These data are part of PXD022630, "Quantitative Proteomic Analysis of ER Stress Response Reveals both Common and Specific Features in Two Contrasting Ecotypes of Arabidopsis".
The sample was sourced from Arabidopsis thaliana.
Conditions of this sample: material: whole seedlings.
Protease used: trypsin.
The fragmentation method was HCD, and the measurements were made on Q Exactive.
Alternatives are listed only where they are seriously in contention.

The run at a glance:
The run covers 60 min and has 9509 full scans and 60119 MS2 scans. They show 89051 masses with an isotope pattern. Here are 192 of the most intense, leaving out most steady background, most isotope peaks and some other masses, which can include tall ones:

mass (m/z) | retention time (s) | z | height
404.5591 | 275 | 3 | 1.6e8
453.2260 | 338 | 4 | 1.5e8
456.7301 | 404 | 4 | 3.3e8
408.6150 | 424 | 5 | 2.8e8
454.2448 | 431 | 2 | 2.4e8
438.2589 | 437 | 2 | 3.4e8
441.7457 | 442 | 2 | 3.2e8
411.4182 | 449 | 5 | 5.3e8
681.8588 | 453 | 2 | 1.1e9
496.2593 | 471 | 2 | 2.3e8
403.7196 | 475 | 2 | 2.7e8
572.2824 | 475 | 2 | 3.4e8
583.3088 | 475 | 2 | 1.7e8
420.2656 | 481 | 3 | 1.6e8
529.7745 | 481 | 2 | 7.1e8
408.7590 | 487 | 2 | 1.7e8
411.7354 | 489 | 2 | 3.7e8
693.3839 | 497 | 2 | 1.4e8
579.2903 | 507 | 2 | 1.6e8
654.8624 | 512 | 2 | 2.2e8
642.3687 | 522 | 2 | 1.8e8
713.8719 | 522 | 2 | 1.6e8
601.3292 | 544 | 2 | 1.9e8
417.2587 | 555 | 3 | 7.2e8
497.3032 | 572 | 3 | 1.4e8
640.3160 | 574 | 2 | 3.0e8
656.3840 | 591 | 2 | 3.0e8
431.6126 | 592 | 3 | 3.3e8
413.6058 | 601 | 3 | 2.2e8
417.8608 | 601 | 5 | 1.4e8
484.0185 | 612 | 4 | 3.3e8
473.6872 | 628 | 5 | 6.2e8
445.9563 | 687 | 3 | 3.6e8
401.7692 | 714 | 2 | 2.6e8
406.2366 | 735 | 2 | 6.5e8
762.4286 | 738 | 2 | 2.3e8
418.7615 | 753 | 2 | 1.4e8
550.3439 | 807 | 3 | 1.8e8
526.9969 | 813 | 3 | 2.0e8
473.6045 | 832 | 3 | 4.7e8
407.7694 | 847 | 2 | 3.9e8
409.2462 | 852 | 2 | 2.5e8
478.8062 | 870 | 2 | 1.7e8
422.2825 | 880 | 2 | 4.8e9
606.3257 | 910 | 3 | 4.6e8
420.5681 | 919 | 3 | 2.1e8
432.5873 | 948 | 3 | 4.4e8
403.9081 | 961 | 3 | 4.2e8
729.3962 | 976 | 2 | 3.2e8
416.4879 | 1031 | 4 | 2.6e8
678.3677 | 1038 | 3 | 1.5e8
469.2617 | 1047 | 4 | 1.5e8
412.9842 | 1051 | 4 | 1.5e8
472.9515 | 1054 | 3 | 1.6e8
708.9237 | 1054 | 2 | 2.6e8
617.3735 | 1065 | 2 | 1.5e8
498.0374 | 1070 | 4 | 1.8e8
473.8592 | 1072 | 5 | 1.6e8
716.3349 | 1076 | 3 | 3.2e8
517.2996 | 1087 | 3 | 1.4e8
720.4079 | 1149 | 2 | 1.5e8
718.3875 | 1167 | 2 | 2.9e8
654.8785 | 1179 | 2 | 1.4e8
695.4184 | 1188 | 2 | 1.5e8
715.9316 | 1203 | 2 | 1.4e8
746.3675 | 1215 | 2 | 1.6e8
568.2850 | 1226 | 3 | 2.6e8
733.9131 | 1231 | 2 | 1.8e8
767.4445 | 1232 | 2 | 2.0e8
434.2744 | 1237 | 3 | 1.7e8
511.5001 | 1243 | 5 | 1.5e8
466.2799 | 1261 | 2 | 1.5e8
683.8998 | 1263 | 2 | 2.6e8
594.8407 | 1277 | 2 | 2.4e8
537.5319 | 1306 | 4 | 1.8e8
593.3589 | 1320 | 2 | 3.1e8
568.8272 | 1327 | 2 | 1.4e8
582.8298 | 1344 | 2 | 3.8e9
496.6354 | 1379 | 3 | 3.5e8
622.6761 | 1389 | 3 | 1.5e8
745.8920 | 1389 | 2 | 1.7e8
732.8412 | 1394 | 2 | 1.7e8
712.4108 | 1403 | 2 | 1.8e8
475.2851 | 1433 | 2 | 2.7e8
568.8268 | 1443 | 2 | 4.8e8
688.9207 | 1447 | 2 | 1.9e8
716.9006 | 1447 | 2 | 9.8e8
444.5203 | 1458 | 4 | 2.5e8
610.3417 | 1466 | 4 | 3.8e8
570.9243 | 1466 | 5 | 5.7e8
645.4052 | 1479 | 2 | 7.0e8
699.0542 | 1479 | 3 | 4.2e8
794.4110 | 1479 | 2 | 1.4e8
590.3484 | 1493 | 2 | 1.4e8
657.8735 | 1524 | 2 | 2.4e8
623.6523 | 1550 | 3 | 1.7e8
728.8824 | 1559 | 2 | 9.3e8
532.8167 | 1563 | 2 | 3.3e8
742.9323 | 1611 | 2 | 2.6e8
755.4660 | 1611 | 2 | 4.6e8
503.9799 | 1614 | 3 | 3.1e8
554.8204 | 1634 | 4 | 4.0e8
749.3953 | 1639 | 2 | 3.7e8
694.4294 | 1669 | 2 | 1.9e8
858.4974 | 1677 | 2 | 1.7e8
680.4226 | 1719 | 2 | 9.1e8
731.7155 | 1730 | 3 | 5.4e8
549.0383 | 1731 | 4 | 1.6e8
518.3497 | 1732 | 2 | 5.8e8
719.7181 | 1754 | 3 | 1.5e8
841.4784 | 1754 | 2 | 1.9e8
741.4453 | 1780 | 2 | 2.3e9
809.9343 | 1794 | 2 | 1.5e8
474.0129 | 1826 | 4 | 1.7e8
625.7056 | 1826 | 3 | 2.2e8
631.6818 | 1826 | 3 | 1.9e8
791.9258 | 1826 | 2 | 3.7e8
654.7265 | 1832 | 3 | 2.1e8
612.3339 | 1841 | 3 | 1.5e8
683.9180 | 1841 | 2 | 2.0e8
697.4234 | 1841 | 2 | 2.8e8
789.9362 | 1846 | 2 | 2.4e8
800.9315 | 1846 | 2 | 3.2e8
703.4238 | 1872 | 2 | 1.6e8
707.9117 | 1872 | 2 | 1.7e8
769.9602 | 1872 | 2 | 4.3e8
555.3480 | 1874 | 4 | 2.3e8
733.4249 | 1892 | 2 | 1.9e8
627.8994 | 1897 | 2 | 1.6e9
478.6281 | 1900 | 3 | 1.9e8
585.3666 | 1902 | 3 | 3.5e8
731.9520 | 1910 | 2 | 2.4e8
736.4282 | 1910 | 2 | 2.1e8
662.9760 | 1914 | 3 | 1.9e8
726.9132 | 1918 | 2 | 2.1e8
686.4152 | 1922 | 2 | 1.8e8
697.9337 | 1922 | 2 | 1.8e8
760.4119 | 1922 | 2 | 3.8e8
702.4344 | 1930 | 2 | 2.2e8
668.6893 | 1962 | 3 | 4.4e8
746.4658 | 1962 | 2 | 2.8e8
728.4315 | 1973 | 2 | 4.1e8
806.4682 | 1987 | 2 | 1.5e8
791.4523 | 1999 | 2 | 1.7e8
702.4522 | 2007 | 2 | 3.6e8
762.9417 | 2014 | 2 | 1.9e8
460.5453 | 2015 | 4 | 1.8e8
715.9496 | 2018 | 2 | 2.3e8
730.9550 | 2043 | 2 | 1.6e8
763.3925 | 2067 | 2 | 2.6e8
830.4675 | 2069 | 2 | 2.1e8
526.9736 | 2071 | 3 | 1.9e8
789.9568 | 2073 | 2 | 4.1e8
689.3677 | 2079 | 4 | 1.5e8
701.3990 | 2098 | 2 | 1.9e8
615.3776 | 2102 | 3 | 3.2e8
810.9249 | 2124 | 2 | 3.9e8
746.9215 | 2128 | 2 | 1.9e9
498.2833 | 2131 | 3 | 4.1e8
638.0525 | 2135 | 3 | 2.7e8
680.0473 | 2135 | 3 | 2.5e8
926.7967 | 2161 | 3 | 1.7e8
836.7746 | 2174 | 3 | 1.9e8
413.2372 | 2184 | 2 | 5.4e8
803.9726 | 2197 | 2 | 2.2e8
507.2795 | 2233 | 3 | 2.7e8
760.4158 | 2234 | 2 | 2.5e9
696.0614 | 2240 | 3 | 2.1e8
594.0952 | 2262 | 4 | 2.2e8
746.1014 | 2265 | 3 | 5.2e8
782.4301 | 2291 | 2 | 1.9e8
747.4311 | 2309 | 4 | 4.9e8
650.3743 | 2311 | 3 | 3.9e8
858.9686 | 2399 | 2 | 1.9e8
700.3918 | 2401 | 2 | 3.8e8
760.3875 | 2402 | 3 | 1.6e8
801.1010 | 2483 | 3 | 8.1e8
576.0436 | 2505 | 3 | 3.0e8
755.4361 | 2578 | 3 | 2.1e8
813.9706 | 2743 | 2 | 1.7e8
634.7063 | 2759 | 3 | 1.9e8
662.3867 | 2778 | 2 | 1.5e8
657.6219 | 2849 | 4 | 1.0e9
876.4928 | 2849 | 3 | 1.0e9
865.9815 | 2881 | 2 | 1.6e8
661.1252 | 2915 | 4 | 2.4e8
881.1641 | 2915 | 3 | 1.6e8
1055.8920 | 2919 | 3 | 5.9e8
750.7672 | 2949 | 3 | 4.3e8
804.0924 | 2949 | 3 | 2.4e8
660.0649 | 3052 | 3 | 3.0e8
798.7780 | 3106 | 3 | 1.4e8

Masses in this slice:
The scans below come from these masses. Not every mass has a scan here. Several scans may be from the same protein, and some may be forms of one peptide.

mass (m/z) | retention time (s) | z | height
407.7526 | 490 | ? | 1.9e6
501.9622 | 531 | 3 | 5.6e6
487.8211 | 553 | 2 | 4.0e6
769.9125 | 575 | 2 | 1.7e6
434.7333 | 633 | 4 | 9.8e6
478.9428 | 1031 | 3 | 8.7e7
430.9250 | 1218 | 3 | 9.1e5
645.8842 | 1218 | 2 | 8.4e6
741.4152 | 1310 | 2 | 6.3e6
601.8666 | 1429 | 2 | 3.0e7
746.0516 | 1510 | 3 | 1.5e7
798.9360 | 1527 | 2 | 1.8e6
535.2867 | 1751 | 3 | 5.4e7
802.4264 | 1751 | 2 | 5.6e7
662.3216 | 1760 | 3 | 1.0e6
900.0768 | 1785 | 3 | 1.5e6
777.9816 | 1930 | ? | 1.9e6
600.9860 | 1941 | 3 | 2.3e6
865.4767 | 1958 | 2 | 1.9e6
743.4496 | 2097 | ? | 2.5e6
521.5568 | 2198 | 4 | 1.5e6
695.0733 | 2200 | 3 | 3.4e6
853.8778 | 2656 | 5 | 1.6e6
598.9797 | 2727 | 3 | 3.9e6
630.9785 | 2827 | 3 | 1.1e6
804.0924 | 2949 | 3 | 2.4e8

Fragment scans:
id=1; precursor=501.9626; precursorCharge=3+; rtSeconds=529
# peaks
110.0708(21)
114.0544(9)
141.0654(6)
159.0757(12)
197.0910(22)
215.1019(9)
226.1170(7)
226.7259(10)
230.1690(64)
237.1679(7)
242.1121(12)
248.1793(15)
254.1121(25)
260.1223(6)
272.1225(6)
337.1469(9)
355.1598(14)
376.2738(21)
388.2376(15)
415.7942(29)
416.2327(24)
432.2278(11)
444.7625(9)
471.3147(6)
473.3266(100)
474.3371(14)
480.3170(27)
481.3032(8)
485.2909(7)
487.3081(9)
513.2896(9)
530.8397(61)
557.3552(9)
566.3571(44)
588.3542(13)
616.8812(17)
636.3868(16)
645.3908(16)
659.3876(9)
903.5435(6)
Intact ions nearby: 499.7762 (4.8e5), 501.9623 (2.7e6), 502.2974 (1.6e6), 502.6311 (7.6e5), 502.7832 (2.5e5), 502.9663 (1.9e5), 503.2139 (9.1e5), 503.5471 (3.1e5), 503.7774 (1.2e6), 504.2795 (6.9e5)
Ion assignments:
114.0544 → b1+
141.0654 → internal TG-H2O
159.0757 → internal TG
197.0910 → b2-H2O+
215.1019 → b2+
230.1690 → tag ion
237.1679 → y2++
242.1121 → internal TGT-H2O
254.1121 → b3-H2O+
260.1223 → internal TGT
272.1225 → b3+
355.1598 → b4-H2O+
376.2738 → y1+
415.7942 → y3++
471.3147 → y4-H2O++
473.3266 → y2+
474.3371 → y2+ M+1
480.3170 → y4++
487.3081 → internal EK[+229.1629]
530.8397 → y5++
557.3552 → y6-H2O++
566.3571 → y6++
588.3542 → internal TEK[+229.1629]
616.8812 → y7++
636.3868 → y8-H2O++
645.3908 → y8++
659.3876 → internal ATEK[+229.1629]
Candidate: [+42.0106]-ATGTATEK[+229.1629]PK[+229.1629]
Confidence: 0.99

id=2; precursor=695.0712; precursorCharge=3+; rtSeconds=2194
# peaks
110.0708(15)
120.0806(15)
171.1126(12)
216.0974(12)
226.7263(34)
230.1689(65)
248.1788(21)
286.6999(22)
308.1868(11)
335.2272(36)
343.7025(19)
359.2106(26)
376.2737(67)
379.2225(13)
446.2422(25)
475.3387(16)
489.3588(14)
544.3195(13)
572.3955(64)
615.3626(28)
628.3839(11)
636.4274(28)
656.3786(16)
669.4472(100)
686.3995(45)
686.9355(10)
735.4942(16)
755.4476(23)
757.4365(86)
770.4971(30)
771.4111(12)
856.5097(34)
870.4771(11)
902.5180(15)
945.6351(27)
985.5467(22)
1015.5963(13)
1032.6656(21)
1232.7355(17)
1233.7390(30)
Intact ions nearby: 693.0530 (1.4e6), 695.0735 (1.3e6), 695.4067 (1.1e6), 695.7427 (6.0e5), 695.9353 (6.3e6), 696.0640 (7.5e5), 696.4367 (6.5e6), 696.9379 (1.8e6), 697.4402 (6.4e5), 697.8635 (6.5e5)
Ion assignments:
171.1126 → internal AV
216.0974 → internal NT
230.1689 → tag ion
286.6999 → y3++
335.2272 → y4++
376.2737 → y1+
475.3387 → y2+
572.3955 → y3+
615.3626 → b4+
669.4472 → y4+
686.3995 → b5+
757.4365 → b6+
770.4971 → y5+
856.5097 → b7+
985.5467 → b8+
Candidate: [+229.1629]-SNLAAAVENTITPPVK[+229.1629]
Confidence: 0.99

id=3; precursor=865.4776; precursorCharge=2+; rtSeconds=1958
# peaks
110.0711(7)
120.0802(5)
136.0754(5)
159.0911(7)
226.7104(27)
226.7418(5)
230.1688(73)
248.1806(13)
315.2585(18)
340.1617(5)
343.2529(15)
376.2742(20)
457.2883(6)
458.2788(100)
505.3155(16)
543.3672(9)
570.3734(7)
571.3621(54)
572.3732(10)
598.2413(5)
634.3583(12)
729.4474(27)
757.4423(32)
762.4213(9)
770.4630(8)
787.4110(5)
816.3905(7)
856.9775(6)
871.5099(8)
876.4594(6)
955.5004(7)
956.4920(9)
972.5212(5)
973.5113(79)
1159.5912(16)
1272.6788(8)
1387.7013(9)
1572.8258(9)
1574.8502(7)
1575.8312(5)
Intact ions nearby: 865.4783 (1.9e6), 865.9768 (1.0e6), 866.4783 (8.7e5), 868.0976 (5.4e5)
Ion assignments:
159.0911 → imm W
230.1688 → tag ion
315.2585 → a1+
340.1617 → internal PNQ
343.2529 → b1+
376.2742 → y1+
458.2788 → b2+
505.3155 → y2+
543.3672 → a3+
571.3621 → b3+
572.3732 → b3+ M+1
598.2413 → internal PNQEE
634.3583 → y3+
729.4474 → a4+
757.4423 → b4+
762.4213 → y4+
876.4594 → y5+
955.5004 → y6-H2O+
956.4920 → y6-NH3+
973.5113 → y6+
1159.5912 → y7+
1272.6788 → y8+
1387.7013 → y9+
Candidate: [+229.1629]-IDLWPNQEEK[+229.1629]
Confidence: 0.99

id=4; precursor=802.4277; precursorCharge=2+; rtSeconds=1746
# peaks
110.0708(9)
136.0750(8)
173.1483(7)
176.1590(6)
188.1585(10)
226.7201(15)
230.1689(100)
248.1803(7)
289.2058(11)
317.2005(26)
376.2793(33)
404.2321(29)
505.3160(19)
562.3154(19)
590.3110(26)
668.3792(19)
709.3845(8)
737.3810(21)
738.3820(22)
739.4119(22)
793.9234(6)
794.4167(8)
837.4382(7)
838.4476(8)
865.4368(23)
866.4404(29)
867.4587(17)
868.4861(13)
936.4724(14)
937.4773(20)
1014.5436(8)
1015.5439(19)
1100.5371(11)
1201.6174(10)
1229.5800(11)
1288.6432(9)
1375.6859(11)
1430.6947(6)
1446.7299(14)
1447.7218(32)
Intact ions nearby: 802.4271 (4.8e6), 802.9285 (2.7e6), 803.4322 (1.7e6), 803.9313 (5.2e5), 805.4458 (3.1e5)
Ion assignments:
136.0750 → imm Y
230.1689 → tag ion
289.2058 → a1+
317.2005 → b1+
404.2321 → b2+
505.3160 → y2+
562.3154 → a3+
590.3110 → b3+
668.3792 → y3+
709.3845 → a4+
737.3810 → b4+
739.4119 → y4+
837.4382 → a5+
865.4368 → b5+
936.4724 → b6+
1014.5436 → y6+
Candidate: [+229.1629]-SSWFQAYEK[+229.1629]
Confidence: 0.99

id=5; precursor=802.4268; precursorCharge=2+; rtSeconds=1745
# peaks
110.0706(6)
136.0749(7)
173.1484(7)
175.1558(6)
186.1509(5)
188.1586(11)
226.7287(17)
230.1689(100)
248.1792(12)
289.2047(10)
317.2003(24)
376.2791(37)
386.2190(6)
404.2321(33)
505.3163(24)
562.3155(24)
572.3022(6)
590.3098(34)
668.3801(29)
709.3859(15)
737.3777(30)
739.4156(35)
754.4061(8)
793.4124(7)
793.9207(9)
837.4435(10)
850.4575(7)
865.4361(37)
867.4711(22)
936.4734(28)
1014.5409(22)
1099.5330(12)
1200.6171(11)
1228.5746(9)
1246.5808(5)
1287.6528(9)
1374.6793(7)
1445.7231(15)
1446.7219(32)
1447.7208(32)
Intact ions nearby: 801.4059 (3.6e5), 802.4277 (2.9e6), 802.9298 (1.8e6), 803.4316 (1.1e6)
The same precursor as scan 4 and at about the same time. Shared peaks include that scan's b3+, b4+, b5+, b6+, y2+, y3+, y4+ and y6+.
Ion assignments:
136.0749 → imm Y
230.1689 → tag ion
289.2047 → a1+
317.2003 → b1+
386.2190 → b2-H2O+
404.2321 → b2+
505.3163 → y2+
562.3155 → a3+
572.3022 → b3-H2O+
590.3098 → b3+
668.3801 → y3+
709.3859 → a4+
737.3777 → b4+
739.4156 → y4+
793.4124 → precursor-H2O++
793.9207 → precursor-H2O++ M+1
837.4435 → a5+
865.4361 → b5+
867.4711 → y5+
936.4734 → b6+
1014.5409 → y6+
1099.5330 → b7+
1200.6171 → y7+
1228.5746 → b8+
1287.6528 → y8+
Candidate: [+229.1629]-SSWFQAYEK[+229.1629]
Confidence: 0.99

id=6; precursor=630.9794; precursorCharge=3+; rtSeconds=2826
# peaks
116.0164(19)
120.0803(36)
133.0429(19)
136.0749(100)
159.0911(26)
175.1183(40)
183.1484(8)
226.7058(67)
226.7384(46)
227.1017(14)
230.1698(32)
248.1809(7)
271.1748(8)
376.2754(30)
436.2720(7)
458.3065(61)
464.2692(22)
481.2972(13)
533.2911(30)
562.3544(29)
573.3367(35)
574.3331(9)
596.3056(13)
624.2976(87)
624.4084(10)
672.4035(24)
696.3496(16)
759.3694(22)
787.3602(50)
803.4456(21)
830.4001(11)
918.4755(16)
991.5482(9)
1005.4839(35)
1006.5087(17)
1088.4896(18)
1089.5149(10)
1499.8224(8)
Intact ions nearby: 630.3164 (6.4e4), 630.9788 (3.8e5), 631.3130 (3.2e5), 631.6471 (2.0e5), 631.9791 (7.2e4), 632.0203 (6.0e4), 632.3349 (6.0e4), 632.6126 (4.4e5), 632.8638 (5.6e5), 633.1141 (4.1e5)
Ion assignments:
120.0803 → imm F
133.0429 → imm C(cam)
136.0749 → imm Y
175.1183 → y1+
230.1698 → tag ion
271.1748 → y2-NH3+
436.2720 → a2+
458.3065 → y4+
464.2692 → b2+
573.3367 → y5+
574.3331 → y5+ M+1
596.3056 → a3+
624.2976 → b3+
672.4035 → y6+
759.3694 → a4+
787.3602 → b4+
803.4456 → y7+
918.4755 → y8+
1005.4839 → y9+
1088.4896 → b7+
Candidate: [+229.1629]-SFC[+57.0215]YVSDMVDGLIR
Confidence: 0.99

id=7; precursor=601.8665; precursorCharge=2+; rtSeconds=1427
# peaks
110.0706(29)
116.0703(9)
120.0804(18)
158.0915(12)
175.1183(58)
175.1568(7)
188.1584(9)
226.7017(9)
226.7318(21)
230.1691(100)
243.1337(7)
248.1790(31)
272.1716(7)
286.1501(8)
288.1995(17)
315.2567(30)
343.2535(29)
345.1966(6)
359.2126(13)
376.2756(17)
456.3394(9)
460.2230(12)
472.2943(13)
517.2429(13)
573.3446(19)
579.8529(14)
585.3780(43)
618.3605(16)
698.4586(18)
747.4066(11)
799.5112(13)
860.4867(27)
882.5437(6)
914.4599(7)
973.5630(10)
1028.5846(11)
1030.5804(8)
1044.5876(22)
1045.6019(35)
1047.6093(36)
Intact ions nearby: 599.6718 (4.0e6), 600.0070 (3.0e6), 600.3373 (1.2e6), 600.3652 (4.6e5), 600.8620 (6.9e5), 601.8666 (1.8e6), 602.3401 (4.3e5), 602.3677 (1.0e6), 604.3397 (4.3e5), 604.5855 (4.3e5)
Ion assignments:
158.0915 → y1-NH3+
175.1183 → y1+
230.1691 → tag ion
286.1501 → y2-NH3+
315.2567 → a1+
343.2535 → b1+
456.3394 → b2+
585.3780 → b3+
618.3605 → y5+
698.4586 → b4+
747.4066 → y6+
799.5112 → b5+
860.4867 → y7+
882.5437 → b6-H2O+
Candidate: [+229.1629]-IIELTTQR
Confidence: 0.99

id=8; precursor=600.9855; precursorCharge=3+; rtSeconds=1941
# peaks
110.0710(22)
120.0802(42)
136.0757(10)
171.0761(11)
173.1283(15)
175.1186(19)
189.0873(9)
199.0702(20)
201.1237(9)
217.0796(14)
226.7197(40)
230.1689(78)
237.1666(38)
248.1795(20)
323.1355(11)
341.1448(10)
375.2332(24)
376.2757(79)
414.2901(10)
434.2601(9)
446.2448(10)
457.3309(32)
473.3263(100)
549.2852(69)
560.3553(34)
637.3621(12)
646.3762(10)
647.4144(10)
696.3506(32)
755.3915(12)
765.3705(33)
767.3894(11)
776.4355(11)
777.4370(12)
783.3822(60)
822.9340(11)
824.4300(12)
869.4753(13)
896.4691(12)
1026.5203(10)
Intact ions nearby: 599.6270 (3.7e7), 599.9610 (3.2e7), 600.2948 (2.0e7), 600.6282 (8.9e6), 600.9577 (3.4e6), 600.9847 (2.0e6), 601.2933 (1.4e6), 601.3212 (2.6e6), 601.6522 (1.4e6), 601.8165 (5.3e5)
Ion assignments:
120.0802 → imm F
173.1283 → internal SI-CO
189.0873 → internal ES-CO
199.0702 → internal ES-H2O
201.1237 → internal SI
217.0796 → internal ES
230.1689 → tag ion
237.1666 → y2++
376.2757 → y1+
434.2601 → b2+
473.3263 → y2+
549.2852 → b3+
560.3553 → y3+
696.3506 → b4+
755.3915 → a5+
765.3705 → b5-H2O+
776.4355 → y5+
783.3822 → b5+
896.4691 → b6+
Candidate: [+229.1629]-FGN[+0.9840]FSIESESPK[+229.1629]
Confidence: 0.99

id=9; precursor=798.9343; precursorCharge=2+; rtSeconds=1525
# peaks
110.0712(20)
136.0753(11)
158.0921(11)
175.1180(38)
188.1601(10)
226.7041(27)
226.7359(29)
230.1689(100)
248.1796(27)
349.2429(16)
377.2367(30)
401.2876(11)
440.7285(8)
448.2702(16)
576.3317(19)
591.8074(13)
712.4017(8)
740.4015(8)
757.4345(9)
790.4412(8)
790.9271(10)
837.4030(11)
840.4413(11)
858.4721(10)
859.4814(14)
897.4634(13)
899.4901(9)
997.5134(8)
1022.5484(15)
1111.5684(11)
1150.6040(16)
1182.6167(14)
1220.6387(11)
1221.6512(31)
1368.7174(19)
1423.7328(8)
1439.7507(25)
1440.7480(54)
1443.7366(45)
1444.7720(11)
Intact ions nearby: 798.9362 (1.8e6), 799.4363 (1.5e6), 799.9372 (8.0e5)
Ion assignments:
136.0753 → imm Y
158.0921 → y1-NH3+
175.1180 → y1+
230.1689 → tag ion
349.2429 → a1+
377.2367 → b1+
448.2702 → b2+
576.3317 → b3+
740.4015 → y8-NH3+
757.4345 → y8+
840.4413 → b5+
858.4721 → y9+
897.4634 → b6+
1220.6387 → y12+
Candidate: [+229.1629]-FAQYTGVNAIAGR
Confidence: 0.99

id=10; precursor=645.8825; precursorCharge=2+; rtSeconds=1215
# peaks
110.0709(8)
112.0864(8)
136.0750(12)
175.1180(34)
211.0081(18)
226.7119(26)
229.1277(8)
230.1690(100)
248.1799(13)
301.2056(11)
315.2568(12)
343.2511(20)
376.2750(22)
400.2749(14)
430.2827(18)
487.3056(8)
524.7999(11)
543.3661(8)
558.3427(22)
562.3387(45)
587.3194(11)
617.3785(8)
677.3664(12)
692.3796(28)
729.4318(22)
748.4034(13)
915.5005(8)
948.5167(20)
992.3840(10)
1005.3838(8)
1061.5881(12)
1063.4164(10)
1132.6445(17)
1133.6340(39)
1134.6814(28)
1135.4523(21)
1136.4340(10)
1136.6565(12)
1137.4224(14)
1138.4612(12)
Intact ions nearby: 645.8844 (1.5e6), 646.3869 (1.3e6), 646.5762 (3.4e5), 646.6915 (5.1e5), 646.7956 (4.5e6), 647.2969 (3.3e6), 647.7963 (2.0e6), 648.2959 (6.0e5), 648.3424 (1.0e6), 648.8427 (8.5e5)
Ion assignments:
230.1690 → tag ion
315.2568 → a1+
343.2511 → b1+
376.2750 → y1+
430.2827 → b2+
487.3056 → y2-H2O+
543.3661 → b3+
562.3387 → y3+
677.3664 → y4+
729.4318 → b5+
748.4034 → y5+
915.5005 → b7+
948.5167 → y7+
Candidate: [+229.1629]-LSLADGEK[+229.1629]
Confidence: 0.95

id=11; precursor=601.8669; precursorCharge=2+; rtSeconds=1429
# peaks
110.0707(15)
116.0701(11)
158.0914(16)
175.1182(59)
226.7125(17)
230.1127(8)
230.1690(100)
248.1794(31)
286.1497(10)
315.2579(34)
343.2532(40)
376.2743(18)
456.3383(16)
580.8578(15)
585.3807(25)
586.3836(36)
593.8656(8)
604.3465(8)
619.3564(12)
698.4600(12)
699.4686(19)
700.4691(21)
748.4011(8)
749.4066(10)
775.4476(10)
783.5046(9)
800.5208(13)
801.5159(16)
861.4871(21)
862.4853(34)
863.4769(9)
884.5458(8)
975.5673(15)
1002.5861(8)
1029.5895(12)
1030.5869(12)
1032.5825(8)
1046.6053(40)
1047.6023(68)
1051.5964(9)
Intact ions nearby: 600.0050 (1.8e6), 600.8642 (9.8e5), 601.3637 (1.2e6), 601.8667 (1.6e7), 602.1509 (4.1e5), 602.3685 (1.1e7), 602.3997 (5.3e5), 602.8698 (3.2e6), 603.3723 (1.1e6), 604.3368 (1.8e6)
Same precursor as scan 7 and at about the same time. Recurring here: that scan's b1+, b2+, b3+, b4+ and y1+.
Ion assignments:
158.0914 → y1-NH3+
175.1182 → y1+
230.1690 → tag ion
286.1497 → y2-NH3+
315.2579 → a1+
343.2532 → b1+
456.3383 → b2+
585.3807 → b3+
698.4600 → b4+
Candidate: [+229.1629]-IIELTTQR
Confidence: 0.99

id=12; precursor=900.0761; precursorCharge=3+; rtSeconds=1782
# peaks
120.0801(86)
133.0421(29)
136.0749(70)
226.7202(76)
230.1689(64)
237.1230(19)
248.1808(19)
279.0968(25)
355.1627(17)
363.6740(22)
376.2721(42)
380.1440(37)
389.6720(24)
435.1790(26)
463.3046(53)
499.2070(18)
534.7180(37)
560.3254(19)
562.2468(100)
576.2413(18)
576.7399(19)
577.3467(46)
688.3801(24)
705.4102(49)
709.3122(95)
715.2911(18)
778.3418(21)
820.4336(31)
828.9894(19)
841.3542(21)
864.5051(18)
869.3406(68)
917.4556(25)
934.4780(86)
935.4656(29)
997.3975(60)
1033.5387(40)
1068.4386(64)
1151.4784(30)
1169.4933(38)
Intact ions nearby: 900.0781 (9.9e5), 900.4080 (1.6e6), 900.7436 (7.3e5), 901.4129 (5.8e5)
Ion assignments:
120.0801 → imm F
133.0421 → imm C(cam)
136.0749 → imm Y
230.1689 → tag ion
279.0968 → internal YD
376.2721 → y1+
380.1440 → internal TYD
463.3046 → y2+
560.3254 → y3-NH3+
562.2468 → b3+
577.3467 → y3+
688.3801 → y4-NH3+
705.4102 → y4+
709.3122 → b4+
820.4336 → y5+
841.3542 → a5+
869.3406 → b5+
917.4556 → y6-NH3+
934.4780 → y6+
935.4656 → y6+ M+1
997.3975 → b6+
1033.5387 → y7+
1068.4386 → b7+
1151.4784 → b8-H2O+
1169.4933 → b8+
Candidate: [+229.1629]-C[+57.0215]GDFC[+57.0215]QATYDAFVNDQNSK[+229.1629]
Confidence: 0.99

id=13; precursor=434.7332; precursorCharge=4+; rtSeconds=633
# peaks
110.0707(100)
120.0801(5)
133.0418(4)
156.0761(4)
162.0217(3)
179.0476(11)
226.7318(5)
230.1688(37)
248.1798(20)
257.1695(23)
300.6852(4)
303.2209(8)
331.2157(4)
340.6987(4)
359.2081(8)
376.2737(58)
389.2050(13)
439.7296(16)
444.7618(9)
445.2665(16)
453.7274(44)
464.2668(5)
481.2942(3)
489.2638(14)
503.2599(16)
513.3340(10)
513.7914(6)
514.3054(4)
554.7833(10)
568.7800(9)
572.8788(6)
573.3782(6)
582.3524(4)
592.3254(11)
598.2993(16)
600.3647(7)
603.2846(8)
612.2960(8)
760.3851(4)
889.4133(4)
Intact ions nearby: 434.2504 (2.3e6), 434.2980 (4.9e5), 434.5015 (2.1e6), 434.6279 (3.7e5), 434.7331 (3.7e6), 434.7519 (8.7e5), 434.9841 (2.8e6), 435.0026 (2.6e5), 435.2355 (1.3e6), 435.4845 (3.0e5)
Ion assignments:
110.0707 → imm H
120.0801 → imm F
230.1688 → tag ion
257.1695 → y2++
300.6852 → y3++
331.2157 → a1+
359.2081 → b1+
376.2737 → y1+
389.2050 → b4++
453.7274 → b5++
503.2599 → b6++
513.3340 → y2+
568.7800 → b7++
582.3524 → y3-H2O+
600.3647 → y3+
612.2960 → b8++
760.3851 → b4-NH3+
889.4133 → b5-NH3+
Candidate: [+229.1629]-EFRDEVMSHK[+229.1629]
Confidence: 0.99

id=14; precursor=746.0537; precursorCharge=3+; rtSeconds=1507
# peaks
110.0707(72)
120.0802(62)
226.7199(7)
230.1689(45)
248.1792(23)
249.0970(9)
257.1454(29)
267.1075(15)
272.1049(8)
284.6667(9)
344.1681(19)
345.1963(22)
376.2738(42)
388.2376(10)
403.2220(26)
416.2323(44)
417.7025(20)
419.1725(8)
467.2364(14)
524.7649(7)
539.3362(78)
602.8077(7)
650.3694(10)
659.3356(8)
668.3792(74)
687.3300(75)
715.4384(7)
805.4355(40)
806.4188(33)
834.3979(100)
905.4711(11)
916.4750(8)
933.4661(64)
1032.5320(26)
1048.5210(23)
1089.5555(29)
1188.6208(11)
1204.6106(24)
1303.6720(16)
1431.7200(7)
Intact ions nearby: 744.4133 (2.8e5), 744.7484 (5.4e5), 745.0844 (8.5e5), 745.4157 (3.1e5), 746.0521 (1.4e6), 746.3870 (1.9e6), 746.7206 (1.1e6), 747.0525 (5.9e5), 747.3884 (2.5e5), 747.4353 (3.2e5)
Ion assignments:
120.0802 → imm F
230.1689 → tag ion
257.1454 → y2-NH3+
403.2220 → y7++
524.7649 → y9++
805.4355 → y7+
806.4188 → a6+
834.3979 → b6+
905.4711 → a7+
933.4661 → b7+
1048.5210 → y9+
1188.6208 → b10+
1303.6720 → y12+
1431.7200 → b12+
Candidate: [+229.1629]-M[+15.9949]ATEGVVPSAQDIAAEFVR
Confidence: 0.55
Alternative assignments: none of these 0.45

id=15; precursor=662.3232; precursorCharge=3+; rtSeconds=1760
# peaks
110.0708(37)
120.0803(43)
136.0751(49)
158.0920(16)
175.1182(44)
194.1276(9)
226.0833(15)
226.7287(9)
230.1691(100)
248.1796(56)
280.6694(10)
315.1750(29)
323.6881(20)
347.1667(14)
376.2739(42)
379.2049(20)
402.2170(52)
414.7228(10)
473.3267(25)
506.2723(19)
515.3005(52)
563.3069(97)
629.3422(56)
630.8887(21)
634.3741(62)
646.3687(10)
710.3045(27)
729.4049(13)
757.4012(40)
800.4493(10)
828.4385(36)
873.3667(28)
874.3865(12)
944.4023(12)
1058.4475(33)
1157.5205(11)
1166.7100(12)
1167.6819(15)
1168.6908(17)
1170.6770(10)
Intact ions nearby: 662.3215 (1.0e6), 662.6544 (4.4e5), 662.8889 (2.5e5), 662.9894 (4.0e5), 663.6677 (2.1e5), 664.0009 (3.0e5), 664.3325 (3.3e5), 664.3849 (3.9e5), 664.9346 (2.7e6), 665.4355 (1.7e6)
Ion assignments:
120.0803 → imm F
136.0751 → imm Y
158.0920 → y1-NH3+
175.1182 → y1+
230.1691 → tag ion
347.1667 → y3+
402.2170 → b2+
515.3005 → b3+
629.3422 → b4+
710.3045 → y6+
729.4049 → a5+
757.4012 → b5+
800.4493 → a6+
828.4385 → b6+
873.3667 → y7+
944.4023 → y8+
1058.4475 → y9+
1157.5205 → y10+
Candidate: [+229.1629]-GDLNQAVNAYFSEGDR
Confidence: 0.99

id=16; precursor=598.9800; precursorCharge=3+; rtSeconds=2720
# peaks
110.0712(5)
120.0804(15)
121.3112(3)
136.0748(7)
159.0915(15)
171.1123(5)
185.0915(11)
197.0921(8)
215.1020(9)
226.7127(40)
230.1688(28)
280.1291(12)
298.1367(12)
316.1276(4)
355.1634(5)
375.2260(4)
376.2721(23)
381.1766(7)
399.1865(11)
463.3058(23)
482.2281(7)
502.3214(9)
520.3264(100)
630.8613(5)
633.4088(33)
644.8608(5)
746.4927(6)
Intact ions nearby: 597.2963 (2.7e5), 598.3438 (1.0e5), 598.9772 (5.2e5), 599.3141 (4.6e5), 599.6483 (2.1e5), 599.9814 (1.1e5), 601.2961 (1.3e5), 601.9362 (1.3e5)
Ion assignments:
159.0915 → imm W
171.1123 → internal LG
197.0921 → b2-H2O+
215.1020 → b2+
230.1688 → tag ion
298.1367 → b3-H2O+
316.1276 → internal WE
376.2721 → y1+
399.1865 → b4-H2O+
463.3058 → y2+
502.3214 → y3-H2O+
520.3264 → y3+
633.4088 → y4+
746.4927 → y5+
Candidate: [+42.0106]-ATTTTSWEELLGSK[+229.1629]
Confidence: 0.90

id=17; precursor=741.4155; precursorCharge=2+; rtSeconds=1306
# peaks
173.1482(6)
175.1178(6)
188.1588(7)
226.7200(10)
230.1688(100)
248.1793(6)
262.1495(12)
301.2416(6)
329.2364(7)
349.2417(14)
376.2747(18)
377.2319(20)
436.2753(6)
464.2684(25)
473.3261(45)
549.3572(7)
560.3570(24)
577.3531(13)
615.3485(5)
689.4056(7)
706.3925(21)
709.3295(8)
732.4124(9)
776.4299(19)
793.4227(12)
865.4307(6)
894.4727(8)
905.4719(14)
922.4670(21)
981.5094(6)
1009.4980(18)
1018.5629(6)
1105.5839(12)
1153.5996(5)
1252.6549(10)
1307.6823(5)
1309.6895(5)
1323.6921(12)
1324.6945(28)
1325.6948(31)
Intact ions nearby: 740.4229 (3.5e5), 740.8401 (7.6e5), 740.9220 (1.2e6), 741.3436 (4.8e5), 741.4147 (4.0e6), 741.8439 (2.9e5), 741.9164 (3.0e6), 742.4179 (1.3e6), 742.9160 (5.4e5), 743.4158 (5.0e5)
Relative to scan 8, this peptide measures about 319.12 Da lighter. The peaks in common include that scan's y1+, y2+, y3+ and y5+. Moved by the same mass: that scan's b4+ to 377.2319 (b1+ here), b5+ to 464.2684 (b2+ here), b6+ to 577.3531 (b3+ here).
Ion assignments:
230.1688 → tag ion
349.2417 → a1+
376.2747 → y1+
377.2319 → b1+
436.2753 → a2+
464.2684 → b2+
473.3261 → y2+
549.3572 → a3+
560.3570 → y3+
577.3531 → b3+
689.4056 → y4+
706.3925 → b4+
732.4124 → precursor-H2O++
776.4299 → y5+
793.4227 → b5+
894.4727 → a6+
905.4719 → y6+
922.4670 → b6+
981.5094 → a7+
1009.4980 → b7+
1018.5629 → y7+
1105.5839 → y8+
Candidate: [+229.1629]-FSIESESPK[+229.1629]
Confidence: 0.99

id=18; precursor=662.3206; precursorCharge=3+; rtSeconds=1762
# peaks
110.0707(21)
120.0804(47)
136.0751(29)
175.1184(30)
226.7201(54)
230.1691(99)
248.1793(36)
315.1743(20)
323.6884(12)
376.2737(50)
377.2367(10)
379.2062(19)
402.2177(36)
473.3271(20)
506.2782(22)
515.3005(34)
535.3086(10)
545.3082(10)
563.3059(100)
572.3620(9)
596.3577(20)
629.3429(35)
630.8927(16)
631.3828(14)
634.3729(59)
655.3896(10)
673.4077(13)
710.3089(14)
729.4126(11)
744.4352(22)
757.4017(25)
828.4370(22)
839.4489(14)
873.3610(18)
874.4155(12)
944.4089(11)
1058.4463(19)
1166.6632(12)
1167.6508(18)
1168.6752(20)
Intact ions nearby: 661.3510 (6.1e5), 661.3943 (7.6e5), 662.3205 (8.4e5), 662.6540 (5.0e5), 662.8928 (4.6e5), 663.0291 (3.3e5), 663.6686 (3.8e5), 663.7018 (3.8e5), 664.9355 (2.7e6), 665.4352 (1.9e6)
The same precursor as scan 15 and at about the same time. The peaks in common include scan 15's b3+, b4+, b5+, b6+, y1+, y6+, y8+ and y9+.
Ion assignments:
120.0804 → imm F
136.0751 → imm Y
175.1184 → y1+
230.1691 → tag ion
402.2177 → b2+
515.3005 → b3+
629.3429 → b4+
710.3089 → y6+
729.4126 → a5+
757.4017 → b5+
828.4370 → b6+
944.4089 → y8+
1058.4463 → y9+
Candidate: [+229.1629]-GDLNQAVNAYFSEGDR
Confidence: 0.99

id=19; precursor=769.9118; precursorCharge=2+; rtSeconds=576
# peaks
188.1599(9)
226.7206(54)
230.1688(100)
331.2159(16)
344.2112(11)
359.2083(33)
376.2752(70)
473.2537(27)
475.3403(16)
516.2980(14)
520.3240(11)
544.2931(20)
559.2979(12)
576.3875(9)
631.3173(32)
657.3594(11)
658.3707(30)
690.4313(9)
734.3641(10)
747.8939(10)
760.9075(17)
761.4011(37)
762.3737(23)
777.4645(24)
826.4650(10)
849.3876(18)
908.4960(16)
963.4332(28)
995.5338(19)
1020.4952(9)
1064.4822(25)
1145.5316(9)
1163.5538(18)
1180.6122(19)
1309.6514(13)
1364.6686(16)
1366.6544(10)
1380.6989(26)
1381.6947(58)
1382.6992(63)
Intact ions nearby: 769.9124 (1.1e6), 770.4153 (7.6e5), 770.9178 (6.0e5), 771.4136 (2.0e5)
Ion assignments:
230.1688 → tag ion
331.2159 → a1+
359.2083 → b1+
376.2752 → y1+
473.2537 → b2+
475.3403 → y2+
516.2980 → a3+
544.2931 → b3+
576.3875 → y3+
631.3173 → b4+
690.4313 → y4+
734.3641 → a5+
760.9075 → precursor-H2O++
761.4011 → precursor-NH3++
762.3737 → b5+
777.4645 → y5+
849.3876 → b6+
908.4960 → y6+
963.4332 → b7+
995.5338 → y7+
1064.4822 → b8+
1145.5316 → b9-H2O+
1163.5538 → b9+
1180.6122 → y9+
Candidate: [+229.1629]-ENASMSNTVK[+229.1629]
Confidence: 0.99

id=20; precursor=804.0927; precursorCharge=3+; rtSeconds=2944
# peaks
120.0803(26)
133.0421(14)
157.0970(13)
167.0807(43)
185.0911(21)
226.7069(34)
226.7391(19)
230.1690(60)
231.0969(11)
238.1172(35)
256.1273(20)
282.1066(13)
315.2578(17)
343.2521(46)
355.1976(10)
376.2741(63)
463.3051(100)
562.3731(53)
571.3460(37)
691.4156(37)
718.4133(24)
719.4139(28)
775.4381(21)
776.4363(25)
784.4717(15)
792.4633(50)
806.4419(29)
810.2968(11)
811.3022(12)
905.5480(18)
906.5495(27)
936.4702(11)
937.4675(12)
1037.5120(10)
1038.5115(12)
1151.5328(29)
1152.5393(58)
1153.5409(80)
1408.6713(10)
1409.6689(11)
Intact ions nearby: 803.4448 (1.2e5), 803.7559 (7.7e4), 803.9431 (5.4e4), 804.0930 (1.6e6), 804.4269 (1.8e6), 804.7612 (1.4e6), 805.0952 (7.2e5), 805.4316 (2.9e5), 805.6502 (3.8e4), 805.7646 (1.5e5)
Ion assignments: nothing assigned
Candidate: no peptide assigned

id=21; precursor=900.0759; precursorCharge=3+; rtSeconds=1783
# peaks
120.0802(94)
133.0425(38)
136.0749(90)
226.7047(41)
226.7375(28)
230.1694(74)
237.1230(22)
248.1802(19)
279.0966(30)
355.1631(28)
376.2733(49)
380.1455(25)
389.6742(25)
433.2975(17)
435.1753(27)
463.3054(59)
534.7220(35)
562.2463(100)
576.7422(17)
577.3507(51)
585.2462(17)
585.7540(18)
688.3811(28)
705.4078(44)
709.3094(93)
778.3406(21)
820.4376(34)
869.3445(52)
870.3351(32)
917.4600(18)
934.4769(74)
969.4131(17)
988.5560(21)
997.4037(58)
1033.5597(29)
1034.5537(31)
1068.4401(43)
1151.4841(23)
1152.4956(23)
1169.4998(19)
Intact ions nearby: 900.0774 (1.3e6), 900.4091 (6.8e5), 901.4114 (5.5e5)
The same precursor as scan 12 and at about the same time. The peaks in common include that scan's b7+, b8+, y1+, y2+, y3+, y4+, y5+ and y6+.
Ion assignments:
120.0802 → imm F
133.0425 → imm C(cam)
136.0749 → imm Y
230.1694 → tag ion
279.0966 → internal YD
376.2733 → y1+
380.1455 → internal TYD
463.3054 → y2+
562.2463 → b3+
577.3507 → y3+
688.3811 → y4-NH3+
705.4078 → y4+
709.3094 → b4+
820.4376 → y5+
869.3445 → b5+
870.3351 → b5+ M+1
917.4600 → y6-NH3+
934.4769 → y6+
969.4131 → a6+
997.4037 → b6+
1068.4401 → b7+
1151.4841 → b8-H2O+
1152.4956 → b8-H2O+ M+1
1169.4998 → b8+
Candidate: [+229.1629]-C[+57.0215]GDFC[+57.0215]QATYDAFVNDQNSK[+229.1629]
Confidence: 0.99

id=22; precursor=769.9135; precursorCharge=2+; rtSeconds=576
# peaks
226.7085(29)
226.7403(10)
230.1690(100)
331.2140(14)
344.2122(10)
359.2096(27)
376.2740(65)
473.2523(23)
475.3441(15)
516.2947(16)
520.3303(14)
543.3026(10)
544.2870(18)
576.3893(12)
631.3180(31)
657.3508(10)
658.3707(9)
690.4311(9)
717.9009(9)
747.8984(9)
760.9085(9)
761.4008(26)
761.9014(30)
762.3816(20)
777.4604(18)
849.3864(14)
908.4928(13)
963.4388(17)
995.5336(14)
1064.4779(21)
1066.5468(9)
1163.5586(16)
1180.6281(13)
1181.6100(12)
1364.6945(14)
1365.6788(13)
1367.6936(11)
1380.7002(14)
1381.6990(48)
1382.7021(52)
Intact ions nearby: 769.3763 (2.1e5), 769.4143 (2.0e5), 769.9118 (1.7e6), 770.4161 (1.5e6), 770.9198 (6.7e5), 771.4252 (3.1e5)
Same precursor as scan 19 and at about the same time. The peaks in common include scan 19's y1+, y2+, y3+, y4+, y5+, y6+, y7+ and y9+.
Ion assignments:
230.1690 → tag ion
331.2140 → a1+
359.2096 → b1+
376.2740 → y1+
473.2523 → b2+
475.3441 → y2+
516.2947 → a3+
544.2870 → b3+
576.3893 → y3+
631.3180 → b4+
690.4311 → y4+
760.9085 → precursor-H2O++
761.4008 → precursor-NH3++
761.9014 → precursor-NH3++ M+1
762.3816 → b5+
777.4604 → y5+
849.3864 → b6+
908.4928 → y6+
963.4388 → b7+
995.5336 → y7+
1064.4779 → b8+
1066.5468 → y8+
1163.5586 → b9+
1180.6281 → y9+
Candidate: [+229.1629]-ENASMSNTVK[+229.1629]
Confidence: 0.99

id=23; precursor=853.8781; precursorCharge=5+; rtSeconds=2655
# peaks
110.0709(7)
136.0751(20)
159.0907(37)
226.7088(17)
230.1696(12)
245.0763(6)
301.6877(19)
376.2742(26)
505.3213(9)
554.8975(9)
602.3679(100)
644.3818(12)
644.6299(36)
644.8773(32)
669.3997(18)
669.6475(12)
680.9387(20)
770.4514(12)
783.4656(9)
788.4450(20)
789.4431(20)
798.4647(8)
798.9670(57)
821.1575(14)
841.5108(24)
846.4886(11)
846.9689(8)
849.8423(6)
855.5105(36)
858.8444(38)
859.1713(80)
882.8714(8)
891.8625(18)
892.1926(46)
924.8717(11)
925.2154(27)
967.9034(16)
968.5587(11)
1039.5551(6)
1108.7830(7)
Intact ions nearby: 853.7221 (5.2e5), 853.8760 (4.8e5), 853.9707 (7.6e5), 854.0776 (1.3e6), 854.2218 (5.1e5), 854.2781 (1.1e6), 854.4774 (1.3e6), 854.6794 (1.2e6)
Ion assignments:
110.0709 → imm H
136.0751 → imm Y
159.0907 → imm W
230.1696 → tag ion
301.6877 → y3++
376.2742 → y1+
505.3213 → y2+
554.8975 → b6++
602.3679 → y3+
680.9387 → b8++
770.4514 → y4-H2O+
788.4450 → y4+
789.4431 → y4+ M+1
858.8444 → b17+++
859.1713 → b17+++ M+1
891.8625 → b18+++
892.1926 → b18+++ M+1
924.8717 → b19+++
925.2154 → b19+++ M+1
1108.7830 → b6+
Candidate: [+229.1629]-K[+229.1629]IPVLVHN[+0.9840]GK[+229.1629]PVC[+57.0215]ESLNVVQYVDEAWPEK[+229.1629]
Confidence: 0.85
Alternative assignments: none of these 0.15

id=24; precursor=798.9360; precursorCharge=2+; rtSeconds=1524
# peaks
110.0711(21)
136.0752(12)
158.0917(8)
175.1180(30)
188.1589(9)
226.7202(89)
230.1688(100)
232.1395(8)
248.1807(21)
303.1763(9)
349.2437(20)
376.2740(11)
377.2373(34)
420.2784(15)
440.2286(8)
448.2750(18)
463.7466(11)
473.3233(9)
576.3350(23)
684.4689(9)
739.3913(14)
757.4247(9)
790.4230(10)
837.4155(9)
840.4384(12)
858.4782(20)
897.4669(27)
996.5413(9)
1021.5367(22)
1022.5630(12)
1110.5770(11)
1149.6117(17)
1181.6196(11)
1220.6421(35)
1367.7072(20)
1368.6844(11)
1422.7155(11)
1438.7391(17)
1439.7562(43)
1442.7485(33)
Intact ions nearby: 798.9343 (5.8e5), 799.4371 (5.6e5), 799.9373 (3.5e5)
The same precursor as scan 9 and at about the same time. Recurring here: that scan's b2+, b3+, b5+, b6+, y1+, y8+, y9+ and y12+.
Ion assignments:
136.0752 → imm Y
158.0917 → y1-NH3+
175.1180 → y1+
230.1688 → tag ion
232.1395 → y2+
303.1763 → y3+
349.2437 → a1+
377.2373 → b1+
420.2784 → a2+
448.2750 → b2+
576.3350 → b3+
739.3913 → b4+
757.4247 → y8+
790.4230 → precursor-NH3++
840.4384 → b5+
858.4782 → y9+
897.4669 → b6+
996.5413 → b7+
1021.5367 → y10+
1110.5770 → b8+
1149.6117 → y11+
1181.6196 → b9+
1220.6421 → y12+
Candidate: [+229.1629]-FAQYTGVNAIAGR
Confidence: 0.99

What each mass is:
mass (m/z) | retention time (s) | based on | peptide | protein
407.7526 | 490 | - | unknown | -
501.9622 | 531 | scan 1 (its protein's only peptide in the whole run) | [+42.0106]-ATGTATEK[+229.1629]PK[+229.1629] | hypothetical protein (A0A7G2DV77) (rests on one peptide)
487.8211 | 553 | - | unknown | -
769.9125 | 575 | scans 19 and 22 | [+229.1629]-ENASMSNTVK[+229.1629] | At4g15545-like C-terminal domain-containing protein (A0A178V5U8)
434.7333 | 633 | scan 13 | [+229.1629]-EFRDEVMSHK[+229.1629] | At2g42690
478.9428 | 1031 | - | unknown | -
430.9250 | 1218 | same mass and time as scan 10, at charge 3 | [+229.1629]-LSLADGEK[+229.1629] | At4g15545-like C-terminal domain-containing protein (A0A178V5U8)
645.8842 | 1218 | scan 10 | [+229.1629]-LSLADGEK[+229.1629] | At4g15545-like C-terminal domain-containing protein (A0A178V5U8)
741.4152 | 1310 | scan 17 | [+229.1629]-FSIESESPK[+229.1629] | GSTU20
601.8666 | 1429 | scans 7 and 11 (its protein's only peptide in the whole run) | [+229.1629]-IIELTTQR | MORF5 (rests on one peptide)
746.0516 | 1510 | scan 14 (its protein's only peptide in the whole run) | [+229.1629]-M[+15.9949]ATEGVVPSAQDIAAEFVR (uncertain) | hypothetical protein (A0A7G2E565), if the peptide is right (rests on one peptide)
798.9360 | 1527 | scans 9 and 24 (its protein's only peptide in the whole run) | [+229.1629]-FAQYTGVNAIAGR | RPSaB (rests on one peptide)
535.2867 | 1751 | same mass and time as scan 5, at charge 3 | [+229.1629]-SSWFQAYEK[+229.1629] | GSTU20
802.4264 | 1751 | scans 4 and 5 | [+229.1629]-SSWFQAYEK[+229.1629] | GSTU20
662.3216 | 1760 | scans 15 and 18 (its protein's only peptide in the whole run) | [+229.1629]-GDLNQAVNAYFSEGDR | PUX8 (rests on one peptide)
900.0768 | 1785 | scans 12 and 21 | [+229.1629]-C[+57.0215]GDFC[+57.0215]QATYDAFVNDQNSK[+229.1629] | At2g42690
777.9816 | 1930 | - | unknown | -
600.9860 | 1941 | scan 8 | [+229.1629]-FGN[+0.9840]FSIESESPK[+229.1629] | GSTU20
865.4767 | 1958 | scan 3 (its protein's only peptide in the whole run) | [+229.1629]-IDLWPNQEEK[+229.1629] | hypothetical protein (A0A7G2E0N1) (rests on one peptide)
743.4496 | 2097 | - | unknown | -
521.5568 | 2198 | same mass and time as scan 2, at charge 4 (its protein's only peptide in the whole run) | [+229.1629]-SNLAAAVENTITPPVK[+229.1629] | ALDH2B7 (rests on one peptide)
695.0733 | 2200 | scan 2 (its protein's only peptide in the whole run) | [+229.1629]-SNLAAAVENTITPPVK[+229.1629] | ALDH2B7 (rests on one peptide)
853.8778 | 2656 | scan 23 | [+229.1629]-K[+229.1629]IPVLVHN[+0.9840]GK[+229.1629]PVC[+57.0215]ESLNVVQYVDEAWPEK[+229.1629] | GSTU20
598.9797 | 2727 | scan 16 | [+42.0106]-ATTTTSWEELLGSK[+229.1629] | At2g42690
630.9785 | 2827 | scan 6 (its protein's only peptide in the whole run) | [+229.1629]-SFC[+57.0215]YVSDMVDGLIR | UXS3 (rests on one peptide)
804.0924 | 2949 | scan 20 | unknown | -

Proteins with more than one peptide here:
- Scans 4, 5, 8, 17 and 23: 4 peptides of Glutathione S-transferase U20 (GSTU20, Q8L7C9). These scans cover residues 53-81 and 161-181 of its 217 residues.
- Scans 10, 19 and 22: 2 peptides of At4g15545-like C-terminal domain-containing protein (AXX17_At4g18180, A0A178V5U8). These scans cover residues 97-104 and 110-119 of its 337 residues.
- Scans 12, 13, 16 and 21: 3 peptides of Phospholipase A1-IIdelta (At2g42690, Q9SJI7). These scans cover residues 2-15, 35-53 and 276-285 of its 412 residues.